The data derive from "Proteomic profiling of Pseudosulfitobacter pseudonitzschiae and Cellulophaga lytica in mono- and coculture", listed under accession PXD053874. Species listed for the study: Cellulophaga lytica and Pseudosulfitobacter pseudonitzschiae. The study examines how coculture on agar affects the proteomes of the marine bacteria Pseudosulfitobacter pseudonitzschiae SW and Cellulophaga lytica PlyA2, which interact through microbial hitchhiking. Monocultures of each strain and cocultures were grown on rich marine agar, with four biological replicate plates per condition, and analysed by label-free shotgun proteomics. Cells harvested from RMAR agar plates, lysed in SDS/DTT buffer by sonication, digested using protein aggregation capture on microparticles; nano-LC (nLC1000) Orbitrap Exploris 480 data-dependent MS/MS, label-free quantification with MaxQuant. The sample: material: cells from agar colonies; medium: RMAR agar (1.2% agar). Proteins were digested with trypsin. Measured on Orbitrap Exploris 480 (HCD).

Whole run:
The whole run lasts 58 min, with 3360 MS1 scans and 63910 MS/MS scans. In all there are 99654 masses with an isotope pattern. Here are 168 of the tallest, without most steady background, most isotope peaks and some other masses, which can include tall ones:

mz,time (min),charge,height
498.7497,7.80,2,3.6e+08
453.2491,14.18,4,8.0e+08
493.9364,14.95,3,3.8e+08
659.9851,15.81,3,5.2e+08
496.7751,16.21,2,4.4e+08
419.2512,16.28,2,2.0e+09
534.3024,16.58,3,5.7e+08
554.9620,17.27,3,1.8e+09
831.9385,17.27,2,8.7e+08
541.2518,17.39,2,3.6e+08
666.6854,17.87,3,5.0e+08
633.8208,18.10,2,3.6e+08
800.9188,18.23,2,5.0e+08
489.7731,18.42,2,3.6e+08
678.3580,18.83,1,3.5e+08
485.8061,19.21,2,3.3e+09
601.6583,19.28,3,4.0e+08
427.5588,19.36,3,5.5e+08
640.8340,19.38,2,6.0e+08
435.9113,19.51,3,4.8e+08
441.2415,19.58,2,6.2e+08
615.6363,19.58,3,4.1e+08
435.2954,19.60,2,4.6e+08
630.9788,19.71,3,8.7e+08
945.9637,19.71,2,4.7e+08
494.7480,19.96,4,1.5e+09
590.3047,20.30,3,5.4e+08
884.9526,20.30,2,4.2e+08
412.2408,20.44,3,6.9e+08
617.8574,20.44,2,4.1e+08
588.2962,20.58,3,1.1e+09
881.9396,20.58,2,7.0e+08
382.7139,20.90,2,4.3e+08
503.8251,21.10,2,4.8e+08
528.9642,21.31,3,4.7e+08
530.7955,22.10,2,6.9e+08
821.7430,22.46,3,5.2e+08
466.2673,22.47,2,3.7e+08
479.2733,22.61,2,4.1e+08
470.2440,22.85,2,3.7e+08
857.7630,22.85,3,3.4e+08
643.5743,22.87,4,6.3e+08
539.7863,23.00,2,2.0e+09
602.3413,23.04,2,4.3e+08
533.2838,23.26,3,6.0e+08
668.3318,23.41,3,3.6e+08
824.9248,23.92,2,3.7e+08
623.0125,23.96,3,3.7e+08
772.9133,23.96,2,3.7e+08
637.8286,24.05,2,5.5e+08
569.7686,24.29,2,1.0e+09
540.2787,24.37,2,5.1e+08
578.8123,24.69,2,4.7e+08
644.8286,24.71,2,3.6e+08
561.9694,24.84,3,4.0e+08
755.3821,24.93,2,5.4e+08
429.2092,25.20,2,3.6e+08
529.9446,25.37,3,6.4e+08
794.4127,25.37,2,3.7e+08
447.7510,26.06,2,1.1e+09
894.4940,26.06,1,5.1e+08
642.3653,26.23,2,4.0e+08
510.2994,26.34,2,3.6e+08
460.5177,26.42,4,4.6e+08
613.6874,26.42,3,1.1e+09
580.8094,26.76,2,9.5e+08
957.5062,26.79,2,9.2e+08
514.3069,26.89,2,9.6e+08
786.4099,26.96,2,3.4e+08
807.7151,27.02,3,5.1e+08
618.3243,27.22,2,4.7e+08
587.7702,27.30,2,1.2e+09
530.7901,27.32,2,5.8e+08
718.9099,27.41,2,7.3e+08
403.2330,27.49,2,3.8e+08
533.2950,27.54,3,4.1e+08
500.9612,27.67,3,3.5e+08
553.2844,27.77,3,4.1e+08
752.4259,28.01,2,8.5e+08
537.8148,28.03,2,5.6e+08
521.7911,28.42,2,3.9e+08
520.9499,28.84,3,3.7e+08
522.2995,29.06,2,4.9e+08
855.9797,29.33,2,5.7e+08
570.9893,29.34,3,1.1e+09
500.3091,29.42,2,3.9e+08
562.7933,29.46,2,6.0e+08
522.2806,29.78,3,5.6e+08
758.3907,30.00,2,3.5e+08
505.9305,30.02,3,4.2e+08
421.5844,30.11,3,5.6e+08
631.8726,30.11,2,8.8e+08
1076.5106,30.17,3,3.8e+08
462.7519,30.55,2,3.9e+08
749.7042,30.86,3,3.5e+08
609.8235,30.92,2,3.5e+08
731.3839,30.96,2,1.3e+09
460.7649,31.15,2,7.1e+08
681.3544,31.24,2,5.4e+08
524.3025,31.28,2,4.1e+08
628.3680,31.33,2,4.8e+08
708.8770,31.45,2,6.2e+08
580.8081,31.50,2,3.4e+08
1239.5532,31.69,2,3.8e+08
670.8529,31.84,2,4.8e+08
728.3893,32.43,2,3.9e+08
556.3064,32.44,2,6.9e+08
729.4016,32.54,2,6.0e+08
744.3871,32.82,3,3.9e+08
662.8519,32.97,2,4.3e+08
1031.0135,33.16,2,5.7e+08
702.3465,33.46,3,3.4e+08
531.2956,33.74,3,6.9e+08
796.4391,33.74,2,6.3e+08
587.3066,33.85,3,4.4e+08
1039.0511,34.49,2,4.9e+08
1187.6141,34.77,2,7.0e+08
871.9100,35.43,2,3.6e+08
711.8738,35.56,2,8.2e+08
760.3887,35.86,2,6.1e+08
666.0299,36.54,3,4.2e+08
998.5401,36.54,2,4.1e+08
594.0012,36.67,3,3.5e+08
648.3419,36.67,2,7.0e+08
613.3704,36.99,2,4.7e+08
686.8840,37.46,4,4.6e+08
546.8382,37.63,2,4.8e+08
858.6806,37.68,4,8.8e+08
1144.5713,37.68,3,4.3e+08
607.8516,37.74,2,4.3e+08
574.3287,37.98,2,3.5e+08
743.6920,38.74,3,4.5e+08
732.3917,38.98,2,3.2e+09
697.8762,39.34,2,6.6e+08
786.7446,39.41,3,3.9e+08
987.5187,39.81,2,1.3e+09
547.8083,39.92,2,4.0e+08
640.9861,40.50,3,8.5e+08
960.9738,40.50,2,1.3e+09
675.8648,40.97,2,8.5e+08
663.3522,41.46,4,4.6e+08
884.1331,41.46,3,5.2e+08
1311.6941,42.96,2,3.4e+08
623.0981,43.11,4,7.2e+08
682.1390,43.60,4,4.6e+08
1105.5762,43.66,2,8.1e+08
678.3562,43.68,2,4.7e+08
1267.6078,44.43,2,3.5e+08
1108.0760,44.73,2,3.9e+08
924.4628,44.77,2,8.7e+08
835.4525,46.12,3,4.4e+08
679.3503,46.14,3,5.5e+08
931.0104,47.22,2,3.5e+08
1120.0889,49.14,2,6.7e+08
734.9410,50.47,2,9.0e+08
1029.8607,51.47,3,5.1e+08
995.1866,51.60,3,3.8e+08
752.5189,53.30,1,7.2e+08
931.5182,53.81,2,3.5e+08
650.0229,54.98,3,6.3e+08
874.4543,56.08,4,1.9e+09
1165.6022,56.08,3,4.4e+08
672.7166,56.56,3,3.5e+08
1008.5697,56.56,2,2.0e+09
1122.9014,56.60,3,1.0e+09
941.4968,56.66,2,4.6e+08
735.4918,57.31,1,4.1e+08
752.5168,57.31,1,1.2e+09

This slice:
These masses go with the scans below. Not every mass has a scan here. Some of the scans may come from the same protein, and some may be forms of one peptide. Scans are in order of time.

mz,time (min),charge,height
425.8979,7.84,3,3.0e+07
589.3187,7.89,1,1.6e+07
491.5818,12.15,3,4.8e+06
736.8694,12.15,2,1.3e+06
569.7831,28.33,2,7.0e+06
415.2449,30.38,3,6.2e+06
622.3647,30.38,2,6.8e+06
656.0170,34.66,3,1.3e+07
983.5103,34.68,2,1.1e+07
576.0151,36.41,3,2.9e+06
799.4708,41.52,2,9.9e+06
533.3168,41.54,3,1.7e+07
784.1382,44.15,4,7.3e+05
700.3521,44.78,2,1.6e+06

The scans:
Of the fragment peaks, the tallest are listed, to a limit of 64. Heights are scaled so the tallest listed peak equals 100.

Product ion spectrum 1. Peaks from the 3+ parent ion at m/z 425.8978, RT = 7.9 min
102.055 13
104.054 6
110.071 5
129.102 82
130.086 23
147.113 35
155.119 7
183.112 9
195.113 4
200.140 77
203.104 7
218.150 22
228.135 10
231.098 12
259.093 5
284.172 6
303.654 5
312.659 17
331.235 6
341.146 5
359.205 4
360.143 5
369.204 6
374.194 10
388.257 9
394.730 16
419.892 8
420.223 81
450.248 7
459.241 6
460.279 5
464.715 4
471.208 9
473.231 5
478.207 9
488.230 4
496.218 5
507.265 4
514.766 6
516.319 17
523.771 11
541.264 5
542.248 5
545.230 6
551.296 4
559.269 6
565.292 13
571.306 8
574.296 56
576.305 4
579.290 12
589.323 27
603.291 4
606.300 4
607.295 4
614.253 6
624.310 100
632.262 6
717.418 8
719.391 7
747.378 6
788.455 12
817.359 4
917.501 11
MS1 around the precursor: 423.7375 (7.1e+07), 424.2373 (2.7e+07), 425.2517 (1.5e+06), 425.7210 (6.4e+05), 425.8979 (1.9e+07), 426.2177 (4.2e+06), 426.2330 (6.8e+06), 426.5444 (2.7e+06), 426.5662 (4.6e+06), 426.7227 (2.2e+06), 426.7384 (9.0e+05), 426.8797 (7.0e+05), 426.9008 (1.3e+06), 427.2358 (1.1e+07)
Possible sequences:
* TTREAADLSRR (uncertain, 40%)
Ions assigned: 717.418 y6 | 788.455 y7 | 394.730 y7++ | 917.501 y8 | 459.241 y8++ | 203.104 b2 | 359.205 b3 | 473.231 b9++ | 551.296 b10++ | 450.248 y8-H2O++ | 541.264 b5-H2O | 542.248 b5-NH3 | 464.715 b9-NH3++ | 419.892 precursor-H2O+++ | 420.223 precursor-NH3+++ | 102.055 imm E

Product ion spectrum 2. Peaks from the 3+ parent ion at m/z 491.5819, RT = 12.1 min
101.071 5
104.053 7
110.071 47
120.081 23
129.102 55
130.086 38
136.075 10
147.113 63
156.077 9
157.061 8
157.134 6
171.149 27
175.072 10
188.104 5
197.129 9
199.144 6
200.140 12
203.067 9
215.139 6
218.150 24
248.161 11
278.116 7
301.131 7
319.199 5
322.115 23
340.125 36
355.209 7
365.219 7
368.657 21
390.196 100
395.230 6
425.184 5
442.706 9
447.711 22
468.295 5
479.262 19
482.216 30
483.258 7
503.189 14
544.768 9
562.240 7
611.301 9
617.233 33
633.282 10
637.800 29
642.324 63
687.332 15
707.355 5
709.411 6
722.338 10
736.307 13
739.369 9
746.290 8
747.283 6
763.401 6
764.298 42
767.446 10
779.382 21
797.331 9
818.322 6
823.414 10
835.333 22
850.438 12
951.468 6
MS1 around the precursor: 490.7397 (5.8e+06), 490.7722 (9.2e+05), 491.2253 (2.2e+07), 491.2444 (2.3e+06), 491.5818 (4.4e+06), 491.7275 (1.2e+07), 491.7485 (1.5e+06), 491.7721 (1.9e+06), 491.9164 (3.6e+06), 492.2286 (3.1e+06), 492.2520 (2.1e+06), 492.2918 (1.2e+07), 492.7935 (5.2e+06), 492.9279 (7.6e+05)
Possible sequences:
* VVGEHQGAHYFTK (secure, 99%)
Ions assigned: 147.113 y1 | 248.161 y2 | 395.230 y3 | 823.414 y7 | 951.468 y8 | 544.768 y9++ | 637.800 y11++ | 687.332 y12++ | 199.144 b2 | 129.102 y1-H2O | 130.086 y1-NH3 | 171.149 a2 | 101.071 imm Q | 110.071 imm H | 120.081 imm F | 136.075 imm Y
Looks chimeric with: SDHYNFAK [z=2] - 203.067 b2 | 218.150 y2 | 340.125 b3 | 365.219 y3 | 479.262 y4 | 503.189 b4 | 617.233 b5 | 642.324 y5 | 764.298 b6 | 779.382 y6 | 835.333 b7

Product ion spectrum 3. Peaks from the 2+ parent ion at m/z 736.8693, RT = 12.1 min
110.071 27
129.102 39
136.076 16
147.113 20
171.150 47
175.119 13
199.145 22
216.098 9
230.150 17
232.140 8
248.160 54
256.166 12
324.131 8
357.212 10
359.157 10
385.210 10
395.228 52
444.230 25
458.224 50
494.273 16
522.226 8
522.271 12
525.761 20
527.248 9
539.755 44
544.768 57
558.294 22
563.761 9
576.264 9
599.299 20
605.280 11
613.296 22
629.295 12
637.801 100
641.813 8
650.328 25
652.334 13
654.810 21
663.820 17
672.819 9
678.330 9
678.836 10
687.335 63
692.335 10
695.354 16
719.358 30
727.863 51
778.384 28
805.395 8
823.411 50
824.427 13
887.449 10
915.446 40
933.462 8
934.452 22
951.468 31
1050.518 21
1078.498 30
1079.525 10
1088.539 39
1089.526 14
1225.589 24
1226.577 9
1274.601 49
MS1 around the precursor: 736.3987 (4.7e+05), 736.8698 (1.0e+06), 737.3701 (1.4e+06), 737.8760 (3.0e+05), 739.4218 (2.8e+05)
Same neutral mass as scan 2, in a different charge state and at about the same time. Shared peaks include scan 2's y1, y2, y3, y7, y8, y9++, y11++ and y12++.
Possible sequences:
* VVGEHQGAHYFTK (secure, 99%)
Ions assigned: 147.113 y1 | 248.160 y2 | 395.228 y3 | 558.294 y4 | 695.354 y5 | 823.411 y7 | 951.468 y8 | 1088.539 y9 | 544.768 y9++ | 1274.601 y11 | 637.801 y11++ | 687.335 y12++ | 199.145 b2 | 256.166 b3 | 385.210 b4 | 522.271 b5 | 650.328 b6 | 778.384 b8 | 915.446 b9 | 458.224 b9++ | 1078.498 b10 | 539.755 b10++ | 1225.589 b11 | 613.296 b11++ | 663.820 b12++ | 129.102 y1-H2O | 230.150 y2-H2O | 678.330 y5-NH3 | 805.395 y7-H2O | 933.462 y8-H2O | 934.452 y8-NH3 | 629.295 y11-NH3++ | 654.810 b12-H2O++ | 171.150 a2 | 357.212 a4 | 494.273 a5 | 887.449 a9 | 1050.518 a10 | 727.863 precursor-H2O++ | 324.131 int(GEH) | 110.071 imm H | 136.076 imm Y

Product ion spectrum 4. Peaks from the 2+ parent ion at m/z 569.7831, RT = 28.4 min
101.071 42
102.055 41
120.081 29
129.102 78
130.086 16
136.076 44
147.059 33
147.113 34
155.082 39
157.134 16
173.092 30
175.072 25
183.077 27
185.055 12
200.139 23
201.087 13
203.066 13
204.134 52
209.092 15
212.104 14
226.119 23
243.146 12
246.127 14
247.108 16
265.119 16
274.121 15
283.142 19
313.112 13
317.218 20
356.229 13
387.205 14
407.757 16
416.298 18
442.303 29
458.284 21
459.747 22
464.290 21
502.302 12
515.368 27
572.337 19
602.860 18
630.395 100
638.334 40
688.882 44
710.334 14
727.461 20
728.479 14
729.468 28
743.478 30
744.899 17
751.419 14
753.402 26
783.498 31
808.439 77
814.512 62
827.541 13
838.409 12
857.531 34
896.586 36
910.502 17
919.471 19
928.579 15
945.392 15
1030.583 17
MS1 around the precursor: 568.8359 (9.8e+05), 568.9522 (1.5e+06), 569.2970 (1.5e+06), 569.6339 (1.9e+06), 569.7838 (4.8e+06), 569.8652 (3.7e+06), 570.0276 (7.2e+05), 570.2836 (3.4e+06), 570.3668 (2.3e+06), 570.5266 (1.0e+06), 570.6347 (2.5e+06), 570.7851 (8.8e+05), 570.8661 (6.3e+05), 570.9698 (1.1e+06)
Possible sequences:
* DSQGLC[+71.0371]FIGK (probable, 90%)
Ions assigned: 147.113 y1 | 204.134 y2 | 317.218 y3 | 464.290 y4 | 638.334 y5 | 751.419 y6 | 808.439 y7 | 203.066 b2 | 129.102 y1-H2O | 130.086 y1-NH3 | 919.471 y8-NH3 | 185.055 b2-H2O | 313.112 b3-H2O | 175.072 a2 | 101.071 imm Q | 120.081 imm F

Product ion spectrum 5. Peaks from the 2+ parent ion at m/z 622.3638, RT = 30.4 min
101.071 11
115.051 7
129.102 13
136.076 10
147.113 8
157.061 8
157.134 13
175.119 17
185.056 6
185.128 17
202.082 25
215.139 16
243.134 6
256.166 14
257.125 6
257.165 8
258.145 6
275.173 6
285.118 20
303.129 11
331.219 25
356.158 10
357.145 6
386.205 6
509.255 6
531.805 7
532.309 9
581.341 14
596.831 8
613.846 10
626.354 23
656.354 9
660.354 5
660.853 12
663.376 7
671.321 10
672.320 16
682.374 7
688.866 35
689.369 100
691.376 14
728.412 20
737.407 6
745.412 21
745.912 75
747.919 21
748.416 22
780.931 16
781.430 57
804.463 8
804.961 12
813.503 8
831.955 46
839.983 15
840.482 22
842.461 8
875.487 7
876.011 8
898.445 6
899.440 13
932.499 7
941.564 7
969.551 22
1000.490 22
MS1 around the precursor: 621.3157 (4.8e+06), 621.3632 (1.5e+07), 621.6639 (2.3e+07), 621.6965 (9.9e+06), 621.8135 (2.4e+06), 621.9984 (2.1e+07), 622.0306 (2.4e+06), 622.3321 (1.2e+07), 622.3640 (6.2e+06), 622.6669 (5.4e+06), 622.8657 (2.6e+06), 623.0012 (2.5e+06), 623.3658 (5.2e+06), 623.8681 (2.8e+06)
Possible sequences:
* VRLPDFLQQK (probable, 90%)
Ions assigned: 147.113 y1 | 275.173 y2 | 663.376 y5 | 581.341 b5 | 728.412 b6 | 969.551 b8 | 129.102 y1-H2O | 258.145 y2-NH3 | 386.205 y3-NH3 | 613.846 precursor-NH3++ | 101.071 imm Q

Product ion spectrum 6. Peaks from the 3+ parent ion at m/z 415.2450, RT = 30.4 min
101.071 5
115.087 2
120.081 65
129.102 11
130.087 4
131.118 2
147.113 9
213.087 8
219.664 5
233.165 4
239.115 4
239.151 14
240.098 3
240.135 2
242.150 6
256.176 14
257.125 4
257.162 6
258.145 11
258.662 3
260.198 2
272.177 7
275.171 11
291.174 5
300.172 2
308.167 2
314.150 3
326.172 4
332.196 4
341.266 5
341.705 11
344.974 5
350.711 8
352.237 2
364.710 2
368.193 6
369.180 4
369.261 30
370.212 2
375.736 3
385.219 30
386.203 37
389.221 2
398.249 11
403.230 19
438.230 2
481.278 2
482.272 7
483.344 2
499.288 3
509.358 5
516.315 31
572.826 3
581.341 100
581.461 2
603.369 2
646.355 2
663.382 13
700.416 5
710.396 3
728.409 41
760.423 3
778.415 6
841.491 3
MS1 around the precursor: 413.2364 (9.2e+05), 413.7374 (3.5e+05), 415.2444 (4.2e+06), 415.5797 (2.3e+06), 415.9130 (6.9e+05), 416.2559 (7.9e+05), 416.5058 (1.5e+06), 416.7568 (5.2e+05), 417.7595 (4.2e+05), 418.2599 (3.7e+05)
Same neutral mass as scan 5, in a different charge state and at about the same time. Shared peaks include scan 5's b5, b6, y1, y2 and y5.
Possible sequences:
* VRLPDFLQQK (secure, 99%)
Ions assigned: 147.113 y1 | 275.171 y2 | 403.230 y3 | 516.315 y4 | 258.662 y4++ | 663.382 y5 | 332.196 y5++ | 778.415 y6 | 438.230 y7++ | 572.826 y9++ | 256.176 b2 | 369.261 b3 | 581.341 b5 | 291.174 b5++ | 728.409 b6 | 364.710 b6++ | 841.491 b7 | 129.102 y1-H2O | 130.087 y1-NH3 | 257.162 y2-H2O | 258.145 y2-NH3 | 385.219 y3-H2O | 386.203 y3-NH3 | 499.288 y4-NH3 | 646.355 y5-NH3 | 239.151 b2-NH3 | 120.081 b2-NH3++ | 352.237 b3-NH3 | 710.396 b6-H2O | 341.266 a3 | 700.416 a6 | 213.087 int(PD) | 242.150 int(LQ) | 257.125 int(QQ) | 326.172 int(LPD) | 389.221 int(FLQ) | 482.272 int(RLPD) | 101.071 imm Q

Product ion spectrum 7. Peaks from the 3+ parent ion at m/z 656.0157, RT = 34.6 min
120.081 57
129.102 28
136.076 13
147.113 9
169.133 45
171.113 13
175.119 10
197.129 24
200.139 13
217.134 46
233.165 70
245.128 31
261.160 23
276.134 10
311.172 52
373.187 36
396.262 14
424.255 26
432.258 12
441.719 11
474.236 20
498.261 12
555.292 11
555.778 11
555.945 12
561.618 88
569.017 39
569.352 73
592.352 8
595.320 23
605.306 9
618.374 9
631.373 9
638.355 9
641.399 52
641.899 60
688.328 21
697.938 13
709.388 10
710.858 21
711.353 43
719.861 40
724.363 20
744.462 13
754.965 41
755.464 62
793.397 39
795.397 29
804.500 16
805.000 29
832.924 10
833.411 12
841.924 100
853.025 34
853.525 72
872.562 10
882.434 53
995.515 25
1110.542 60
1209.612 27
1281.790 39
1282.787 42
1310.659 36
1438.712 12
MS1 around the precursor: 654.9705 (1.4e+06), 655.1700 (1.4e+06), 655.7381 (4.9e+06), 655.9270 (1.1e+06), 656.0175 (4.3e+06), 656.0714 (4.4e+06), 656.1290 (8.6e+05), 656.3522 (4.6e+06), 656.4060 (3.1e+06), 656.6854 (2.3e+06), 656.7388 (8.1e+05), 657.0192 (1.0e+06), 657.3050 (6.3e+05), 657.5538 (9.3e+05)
Possible sequences:
* LGIPFQTVDLSAEYKER (secure, 99%)
Ions assigned: 175.119 y1 | 432.258 y3 | 595.320 y4 | 724.363 y5 | 795.397 y6 | 882.434 y7 | 441.719 y7++ | 995.515 y8 | 498.261 y8++ | 1110.542 y9 | 555.778 y9++ | 1209.612 y10 | 605.306 y10++ | 1310.659 y11 | 1438.712 y12 | 719.861 y12++ | 793.397 y13++ | 841.924 y14++ | 561.618 y14+++ | 171.113 b2 | 710.858 y12-H2O++ | 711.353 y12-NH3++ | 832.924 y14-H2O++ | 833.411 y14-NH3++ | 373.187 int(PFQ) | 474.236 int(PFQT) | 688.328 int(PFQTVD) | 120.081 imm F | 136.076 imm Y
Looks chimeric with: IFPVNLPALQKIEINKK [z=3] - 147.113 y1 | 261.160 b2 | 631.373 y5 | 744.462 y6 | 872.562 y7 | 1281.790 y11

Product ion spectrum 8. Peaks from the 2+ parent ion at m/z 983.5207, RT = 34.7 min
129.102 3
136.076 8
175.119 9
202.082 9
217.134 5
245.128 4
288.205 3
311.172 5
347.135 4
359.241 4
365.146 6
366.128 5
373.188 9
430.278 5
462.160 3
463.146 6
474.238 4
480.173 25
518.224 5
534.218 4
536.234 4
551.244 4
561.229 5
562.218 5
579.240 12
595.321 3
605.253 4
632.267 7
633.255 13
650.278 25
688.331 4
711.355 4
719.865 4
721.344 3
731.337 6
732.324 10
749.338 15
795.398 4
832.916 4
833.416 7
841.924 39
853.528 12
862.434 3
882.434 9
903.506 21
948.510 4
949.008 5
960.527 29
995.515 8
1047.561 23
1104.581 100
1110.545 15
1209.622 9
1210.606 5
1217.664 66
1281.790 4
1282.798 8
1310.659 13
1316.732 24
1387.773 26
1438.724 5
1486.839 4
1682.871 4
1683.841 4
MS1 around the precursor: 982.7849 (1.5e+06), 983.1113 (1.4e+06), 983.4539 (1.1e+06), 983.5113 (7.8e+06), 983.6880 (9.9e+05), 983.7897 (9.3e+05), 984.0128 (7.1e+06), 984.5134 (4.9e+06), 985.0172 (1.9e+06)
Same neutral mass as scan 7, at another charge and at about the same time. The peaks in common include that scan's y7, y8, y9, y10, y11, y12, y12++ and y14++.
Possible sequences:
* LGIPFQTVDLSAEYKER (secure, 99%)
Ions assigned: 175.119 y1 | 595.321 y4 | 795.398 y6 | 882.434 y7 | 995.515 y8 | 1110.545 y9 | 1209.622 y10 | 1310.659 y11 | 1438.724 y12 | 719.865 y12++ | 841.924 y14++ | 711.355 y12-NH3++ | 832.916 y14-H2O++ | 833.416 y14-NH3++ | 373.188 int(PFQ) | 474.238 int(PFQT) | 688.331 int(PFQTVD) | 136.076 imm Y

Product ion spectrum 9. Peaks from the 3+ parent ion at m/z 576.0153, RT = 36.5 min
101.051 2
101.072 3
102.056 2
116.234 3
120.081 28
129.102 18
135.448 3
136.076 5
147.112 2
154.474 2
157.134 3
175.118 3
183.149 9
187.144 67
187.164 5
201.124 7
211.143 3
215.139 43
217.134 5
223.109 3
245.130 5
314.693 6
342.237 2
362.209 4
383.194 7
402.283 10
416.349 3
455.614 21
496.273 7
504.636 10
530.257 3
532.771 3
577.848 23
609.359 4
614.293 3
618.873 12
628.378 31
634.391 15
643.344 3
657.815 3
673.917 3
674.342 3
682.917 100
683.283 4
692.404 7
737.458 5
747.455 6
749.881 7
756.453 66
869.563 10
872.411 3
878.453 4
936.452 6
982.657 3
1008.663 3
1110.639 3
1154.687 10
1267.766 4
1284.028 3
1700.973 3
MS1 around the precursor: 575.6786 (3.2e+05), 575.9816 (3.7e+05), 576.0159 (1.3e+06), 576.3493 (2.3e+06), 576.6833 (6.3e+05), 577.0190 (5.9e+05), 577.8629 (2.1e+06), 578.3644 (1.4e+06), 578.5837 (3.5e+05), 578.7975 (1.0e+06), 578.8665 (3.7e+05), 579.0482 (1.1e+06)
Possible sequences:
* TLFPIGDLLKPEVRK (secure, 99%)
Ions assigned: 147.112 y1 | 402.283 y3 | 628.378 y5 | 314.693 y5++ | 869.563 y7 | 1154.687 y10 | 577.848 y10++ | 1267.766 y11 | 634.391 y11++ | 682.917 y12++ | 455.614 y12+++ | 756.453 y13++ | 504.636 y13+++ | 215.139 b2 | 362.209 b3 | 129.102 y1-H2O | 673.917 y12-H2O++ | 187.144 a2 | 183.149 int(PI-CO) | 211.143 int(PI) | 217.134 int(FP-CO) | 245.130 int(FP) | 383.194 int(PIGD) | 496.273 int(PIGDL) | 609.359 int(PIGDLL) | 102.056 imm E | 120.081 imm F

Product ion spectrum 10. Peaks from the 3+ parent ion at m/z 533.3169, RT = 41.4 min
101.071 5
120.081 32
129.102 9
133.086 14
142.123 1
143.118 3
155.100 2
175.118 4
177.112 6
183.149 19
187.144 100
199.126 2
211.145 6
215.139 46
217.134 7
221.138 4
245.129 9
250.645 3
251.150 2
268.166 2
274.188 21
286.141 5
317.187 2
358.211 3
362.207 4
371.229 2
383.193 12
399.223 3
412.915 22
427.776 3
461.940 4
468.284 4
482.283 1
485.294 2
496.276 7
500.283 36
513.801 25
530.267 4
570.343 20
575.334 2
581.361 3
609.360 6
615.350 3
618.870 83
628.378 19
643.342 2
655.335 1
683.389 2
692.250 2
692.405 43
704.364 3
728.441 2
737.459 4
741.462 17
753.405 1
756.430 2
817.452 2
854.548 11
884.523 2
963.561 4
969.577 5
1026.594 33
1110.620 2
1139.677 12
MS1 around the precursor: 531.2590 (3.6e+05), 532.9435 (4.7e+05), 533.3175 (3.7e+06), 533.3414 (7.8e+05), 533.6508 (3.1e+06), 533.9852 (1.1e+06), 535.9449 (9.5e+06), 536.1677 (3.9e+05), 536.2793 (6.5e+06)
Compared with scan 9, the neutral mass is about 128.10 Da lighter. The peaks in common include that scan's b2 and b3. Shifted by that mass, divided by the ion's charge: scan 9's y3 to 274.188 (y2 here), y5 to 500.283 (y4 here), y5++ to 250.645 (y4++ here), y7 to 741.462 (y6 here), y10 to 1026.594 (y9 here).
Possible sequences:
* TLFPIGDLLKPEVR (secure, 99%)
Ions assigned: 175.118 y1 | 274.188 y2 | 500.283 y4 | 250.645 y4++ | 628.378 y5 | 741.462 y6 | 854.548 y7 | 427.776 y7++ | 969.577 y8 | 485.294 y8++ | 1026.594 y9 | 513.801 y9++ | 1139.677 y10 | 570.343 y10++ | 618.870 y11++ | 412.915 y11+++ | 692.405 y12++ | 461.940 y12+++ | 215.139 b2 | 362.207 b3 | 187.144 a2 | 183.149 int(PI-CO) | 211.145 int(PI) | 217.134 int(FP-CO) | 245.129 int(FP) | 268.166 int(PIG) | 286.141 int(IGD) | 358.211 int(LFP) | 383.193 int(PIGD) | 399.223 int(IGDL) | 468.284 int(LKPE) | 496.276 int(PIGDL) | 609.360 int(PIGDLL) | 120.081 imm F

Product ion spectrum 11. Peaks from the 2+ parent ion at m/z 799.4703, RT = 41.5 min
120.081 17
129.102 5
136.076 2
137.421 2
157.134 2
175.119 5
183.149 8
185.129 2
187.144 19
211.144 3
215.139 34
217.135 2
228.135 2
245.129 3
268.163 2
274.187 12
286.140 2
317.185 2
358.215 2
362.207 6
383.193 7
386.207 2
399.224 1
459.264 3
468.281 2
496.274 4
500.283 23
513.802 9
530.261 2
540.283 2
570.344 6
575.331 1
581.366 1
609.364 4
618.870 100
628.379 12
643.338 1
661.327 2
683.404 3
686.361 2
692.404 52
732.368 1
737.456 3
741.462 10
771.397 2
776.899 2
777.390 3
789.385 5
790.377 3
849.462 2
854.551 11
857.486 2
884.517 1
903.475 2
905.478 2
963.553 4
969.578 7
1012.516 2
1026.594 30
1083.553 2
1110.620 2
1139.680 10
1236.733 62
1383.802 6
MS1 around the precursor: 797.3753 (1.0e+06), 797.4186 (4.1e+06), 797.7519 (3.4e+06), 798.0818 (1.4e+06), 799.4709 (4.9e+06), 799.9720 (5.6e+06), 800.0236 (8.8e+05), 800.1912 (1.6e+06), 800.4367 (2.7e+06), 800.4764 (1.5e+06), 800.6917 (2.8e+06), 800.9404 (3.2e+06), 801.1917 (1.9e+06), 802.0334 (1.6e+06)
The same neutral mass as scan 10, at another charge and at about the same time. Recurring here: scan 10's y7, y8, y9, y9++, y10, y10++, y11++ and y12++.
Possible sequences:
* TLFPIGDLLKPEVR (secure, 99%)
Ions assigned: 175.119 y1 | 274.187 y2 | 500.283 y4 | 628.379 y5 | 741.462 y6 | 854.551 y7 | 969.578 y8 | 1026.594 y9 | 513.802 y9++ | 1139.680 y10 | 570.344 y10++ | 1236.733 y11 | 618.870 y11++ | 1383.802 y12 | 692.404 y12++ | 215.139 b2 | 362.207 b3 | 459.264 b4 | 386.207 y3-NH3 | 683.404 y12-H2O++ | 187.144 a2 | 183.149 int(PI-CO) | 211.144 int(PI) | 217.135 int(FP-CO) | 245.129 int(FP) | 268.163 int(PIG) | 286.140 int(IGD) | 358.215 int(LFP) | 383.193 int(PIGD) | 399.224 int(IGDL) | 468.281 int(LKPE) | 496.274 int(PIGDL) | 609.364 int(PIGDLL) | 120.081 imm F

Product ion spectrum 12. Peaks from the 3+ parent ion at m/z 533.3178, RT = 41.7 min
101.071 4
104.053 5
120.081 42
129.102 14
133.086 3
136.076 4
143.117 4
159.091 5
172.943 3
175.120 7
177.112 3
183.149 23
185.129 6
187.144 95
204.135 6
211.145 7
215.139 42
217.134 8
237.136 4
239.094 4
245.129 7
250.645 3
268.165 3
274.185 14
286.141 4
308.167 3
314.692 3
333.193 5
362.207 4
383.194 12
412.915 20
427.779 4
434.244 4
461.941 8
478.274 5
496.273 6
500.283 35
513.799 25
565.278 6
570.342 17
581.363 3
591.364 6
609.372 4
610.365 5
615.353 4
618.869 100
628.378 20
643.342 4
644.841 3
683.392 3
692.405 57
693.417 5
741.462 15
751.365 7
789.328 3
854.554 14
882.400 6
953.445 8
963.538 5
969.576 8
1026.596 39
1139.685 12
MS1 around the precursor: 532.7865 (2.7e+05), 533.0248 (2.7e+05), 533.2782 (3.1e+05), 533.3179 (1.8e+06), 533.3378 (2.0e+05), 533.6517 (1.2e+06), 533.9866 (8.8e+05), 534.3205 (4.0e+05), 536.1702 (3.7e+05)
Same precursor as scan 10 and at about the same time. Shared peaks include scan 10's y9, y9++, y10, y10++, y11++, y11+++, y12++ and y12+++.
Possible sequences:
* TLFPIGDLLKPEVR (secure, 99%)
Ions assigned: 175.120 y1 | 274.185 y2 | 500.283 y4 | 250.645 y4++ | 628.378 y5 | 314.692 y5++ | 741.462 y6 | 854.554 y7 | 427.779 y7++ | 969.576 y8 | 1026.596 y9 | 513.799 y9++ | 1139.685 y10 | 570.342 y10++ | 618.869 y11++ | 412.915 y11+++ | 692.405 y12++ | 461.941 y12+++ | 215.139 b2 | 362.207 b3 | 610.365 y5-H2O | 683.392 y12-H2O++ | 187.144 a2 | 183.149 int(PI-CO) | 211.145 int(PI) | 217.134 int(FP-CO) | 245.129 int(FP) | 268.165 int(PIG) | 286.141 int(IGD) | 383.194 int(PIGD) | 120.081 imm F

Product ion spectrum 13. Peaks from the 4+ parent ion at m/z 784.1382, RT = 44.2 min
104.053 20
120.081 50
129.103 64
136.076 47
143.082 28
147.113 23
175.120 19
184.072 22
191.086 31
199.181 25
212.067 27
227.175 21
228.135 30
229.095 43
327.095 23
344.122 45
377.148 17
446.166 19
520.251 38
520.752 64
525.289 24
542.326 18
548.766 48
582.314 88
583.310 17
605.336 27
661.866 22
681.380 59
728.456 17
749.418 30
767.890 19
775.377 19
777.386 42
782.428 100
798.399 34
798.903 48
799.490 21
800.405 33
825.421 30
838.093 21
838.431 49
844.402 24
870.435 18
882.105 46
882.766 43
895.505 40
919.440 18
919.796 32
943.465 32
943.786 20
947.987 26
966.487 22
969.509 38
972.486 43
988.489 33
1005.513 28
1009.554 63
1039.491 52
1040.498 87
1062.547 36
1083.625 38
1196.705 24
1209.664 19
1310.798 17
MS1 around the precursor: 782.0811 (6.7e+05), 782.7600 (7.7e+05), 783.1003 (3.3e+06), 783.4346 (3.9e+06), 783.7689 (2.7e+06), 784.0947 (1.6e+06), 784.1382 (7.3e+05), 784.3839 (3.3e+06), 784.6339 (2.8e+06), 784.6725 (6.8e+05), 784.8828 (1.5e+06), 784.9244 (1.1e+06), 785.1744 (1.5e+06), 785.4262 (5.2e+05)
Possible sequences: not identified

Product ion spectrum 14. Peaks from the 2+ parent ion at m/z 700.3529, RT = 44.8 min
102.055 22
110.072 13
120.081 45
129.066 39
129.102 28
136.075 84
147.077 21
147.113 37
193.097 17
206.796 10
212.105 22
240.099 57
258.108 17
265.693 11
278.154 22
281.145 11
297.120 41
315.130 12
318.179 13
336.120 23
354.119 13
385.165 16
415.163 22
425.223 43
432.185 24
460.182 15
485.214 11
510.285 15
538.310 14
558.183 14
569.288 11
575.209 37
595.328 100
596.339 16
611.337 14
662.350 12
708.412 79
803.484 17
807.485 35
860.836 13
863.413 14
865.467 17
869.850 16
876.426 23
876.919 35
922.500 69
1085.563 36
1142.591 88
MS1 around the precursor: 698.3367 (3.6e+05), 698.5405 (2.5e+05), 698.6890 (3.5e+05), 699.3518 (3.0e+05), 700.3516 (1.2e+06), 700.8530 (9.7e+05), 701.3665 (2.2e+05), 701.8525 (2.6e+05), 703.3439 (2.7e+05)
Possible sequences:
* EQGYDVIGLFMK (secure, 99%)
Ions assigned: 147.113 y1 | 278.154 y2 | 425.223 y3 | 538.310 y4 | 595.328 y5 | 708.412 y6 | 807.485 y7 | 922.500 y8 | 1085.563 y9 | 1142.591 y10 | 258.108 b2 | 315.130 b3 | 129.102 y1-H2O | 240.099 b2-H2O | 297.120 b3-H2O | 460.182 b4-H2O | 575.209 b5-H2O | 102.055 a1 | 336.120 int(GYD) | 120.081 imm F | 136.075 imm Y

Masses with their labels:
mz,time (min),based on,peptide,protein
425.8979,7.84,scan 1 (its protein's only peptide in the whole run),TTREAADLSRR (only a guess),"DUF1403 family protein (A0A073IUZ3), if the peptide is right (rests on one peptide)"
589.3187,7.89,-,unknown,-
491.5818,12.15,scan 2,VVGEHQGAHYFTK,mnmA
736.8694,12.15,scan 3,VVGEHQGAHYFTK,mnmA
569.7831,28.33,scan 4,DSQGLC[+71.0371]FIGK,mnmA
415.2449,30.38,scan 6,VRLPDFLQQK,mnmA
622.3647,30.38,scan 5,VRLPDFLQQK,mnmA
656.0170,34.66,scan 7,LGIPFQTVDLSAEYKER,mnmA
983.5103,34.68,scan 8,LGIPFQTVDLSAEYKER,mnmA
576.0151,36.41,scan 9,TLFPIGDLLKPEVRK,mnmA
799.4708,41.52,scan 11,TLFPIGDLLKPEVR,mnmA
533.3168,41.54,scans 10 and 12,TLFPIGDLLKPEVR,mnmA
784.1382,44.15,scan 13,unknown,-
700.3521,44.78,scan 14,EQGYDVIGLFMK,mnmA

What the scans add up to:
- Scans 2, 3, 4, 5, 6, 7, 8, 9, 10, 11, 12 and 14: 7 peptides of tRNA-specific 2-thiouridylase MnmA (mnmA, F0RGM8). These scans cover residues 23-34, 63-79, 168-182, 196-215 and 263-275 of its 396 residues.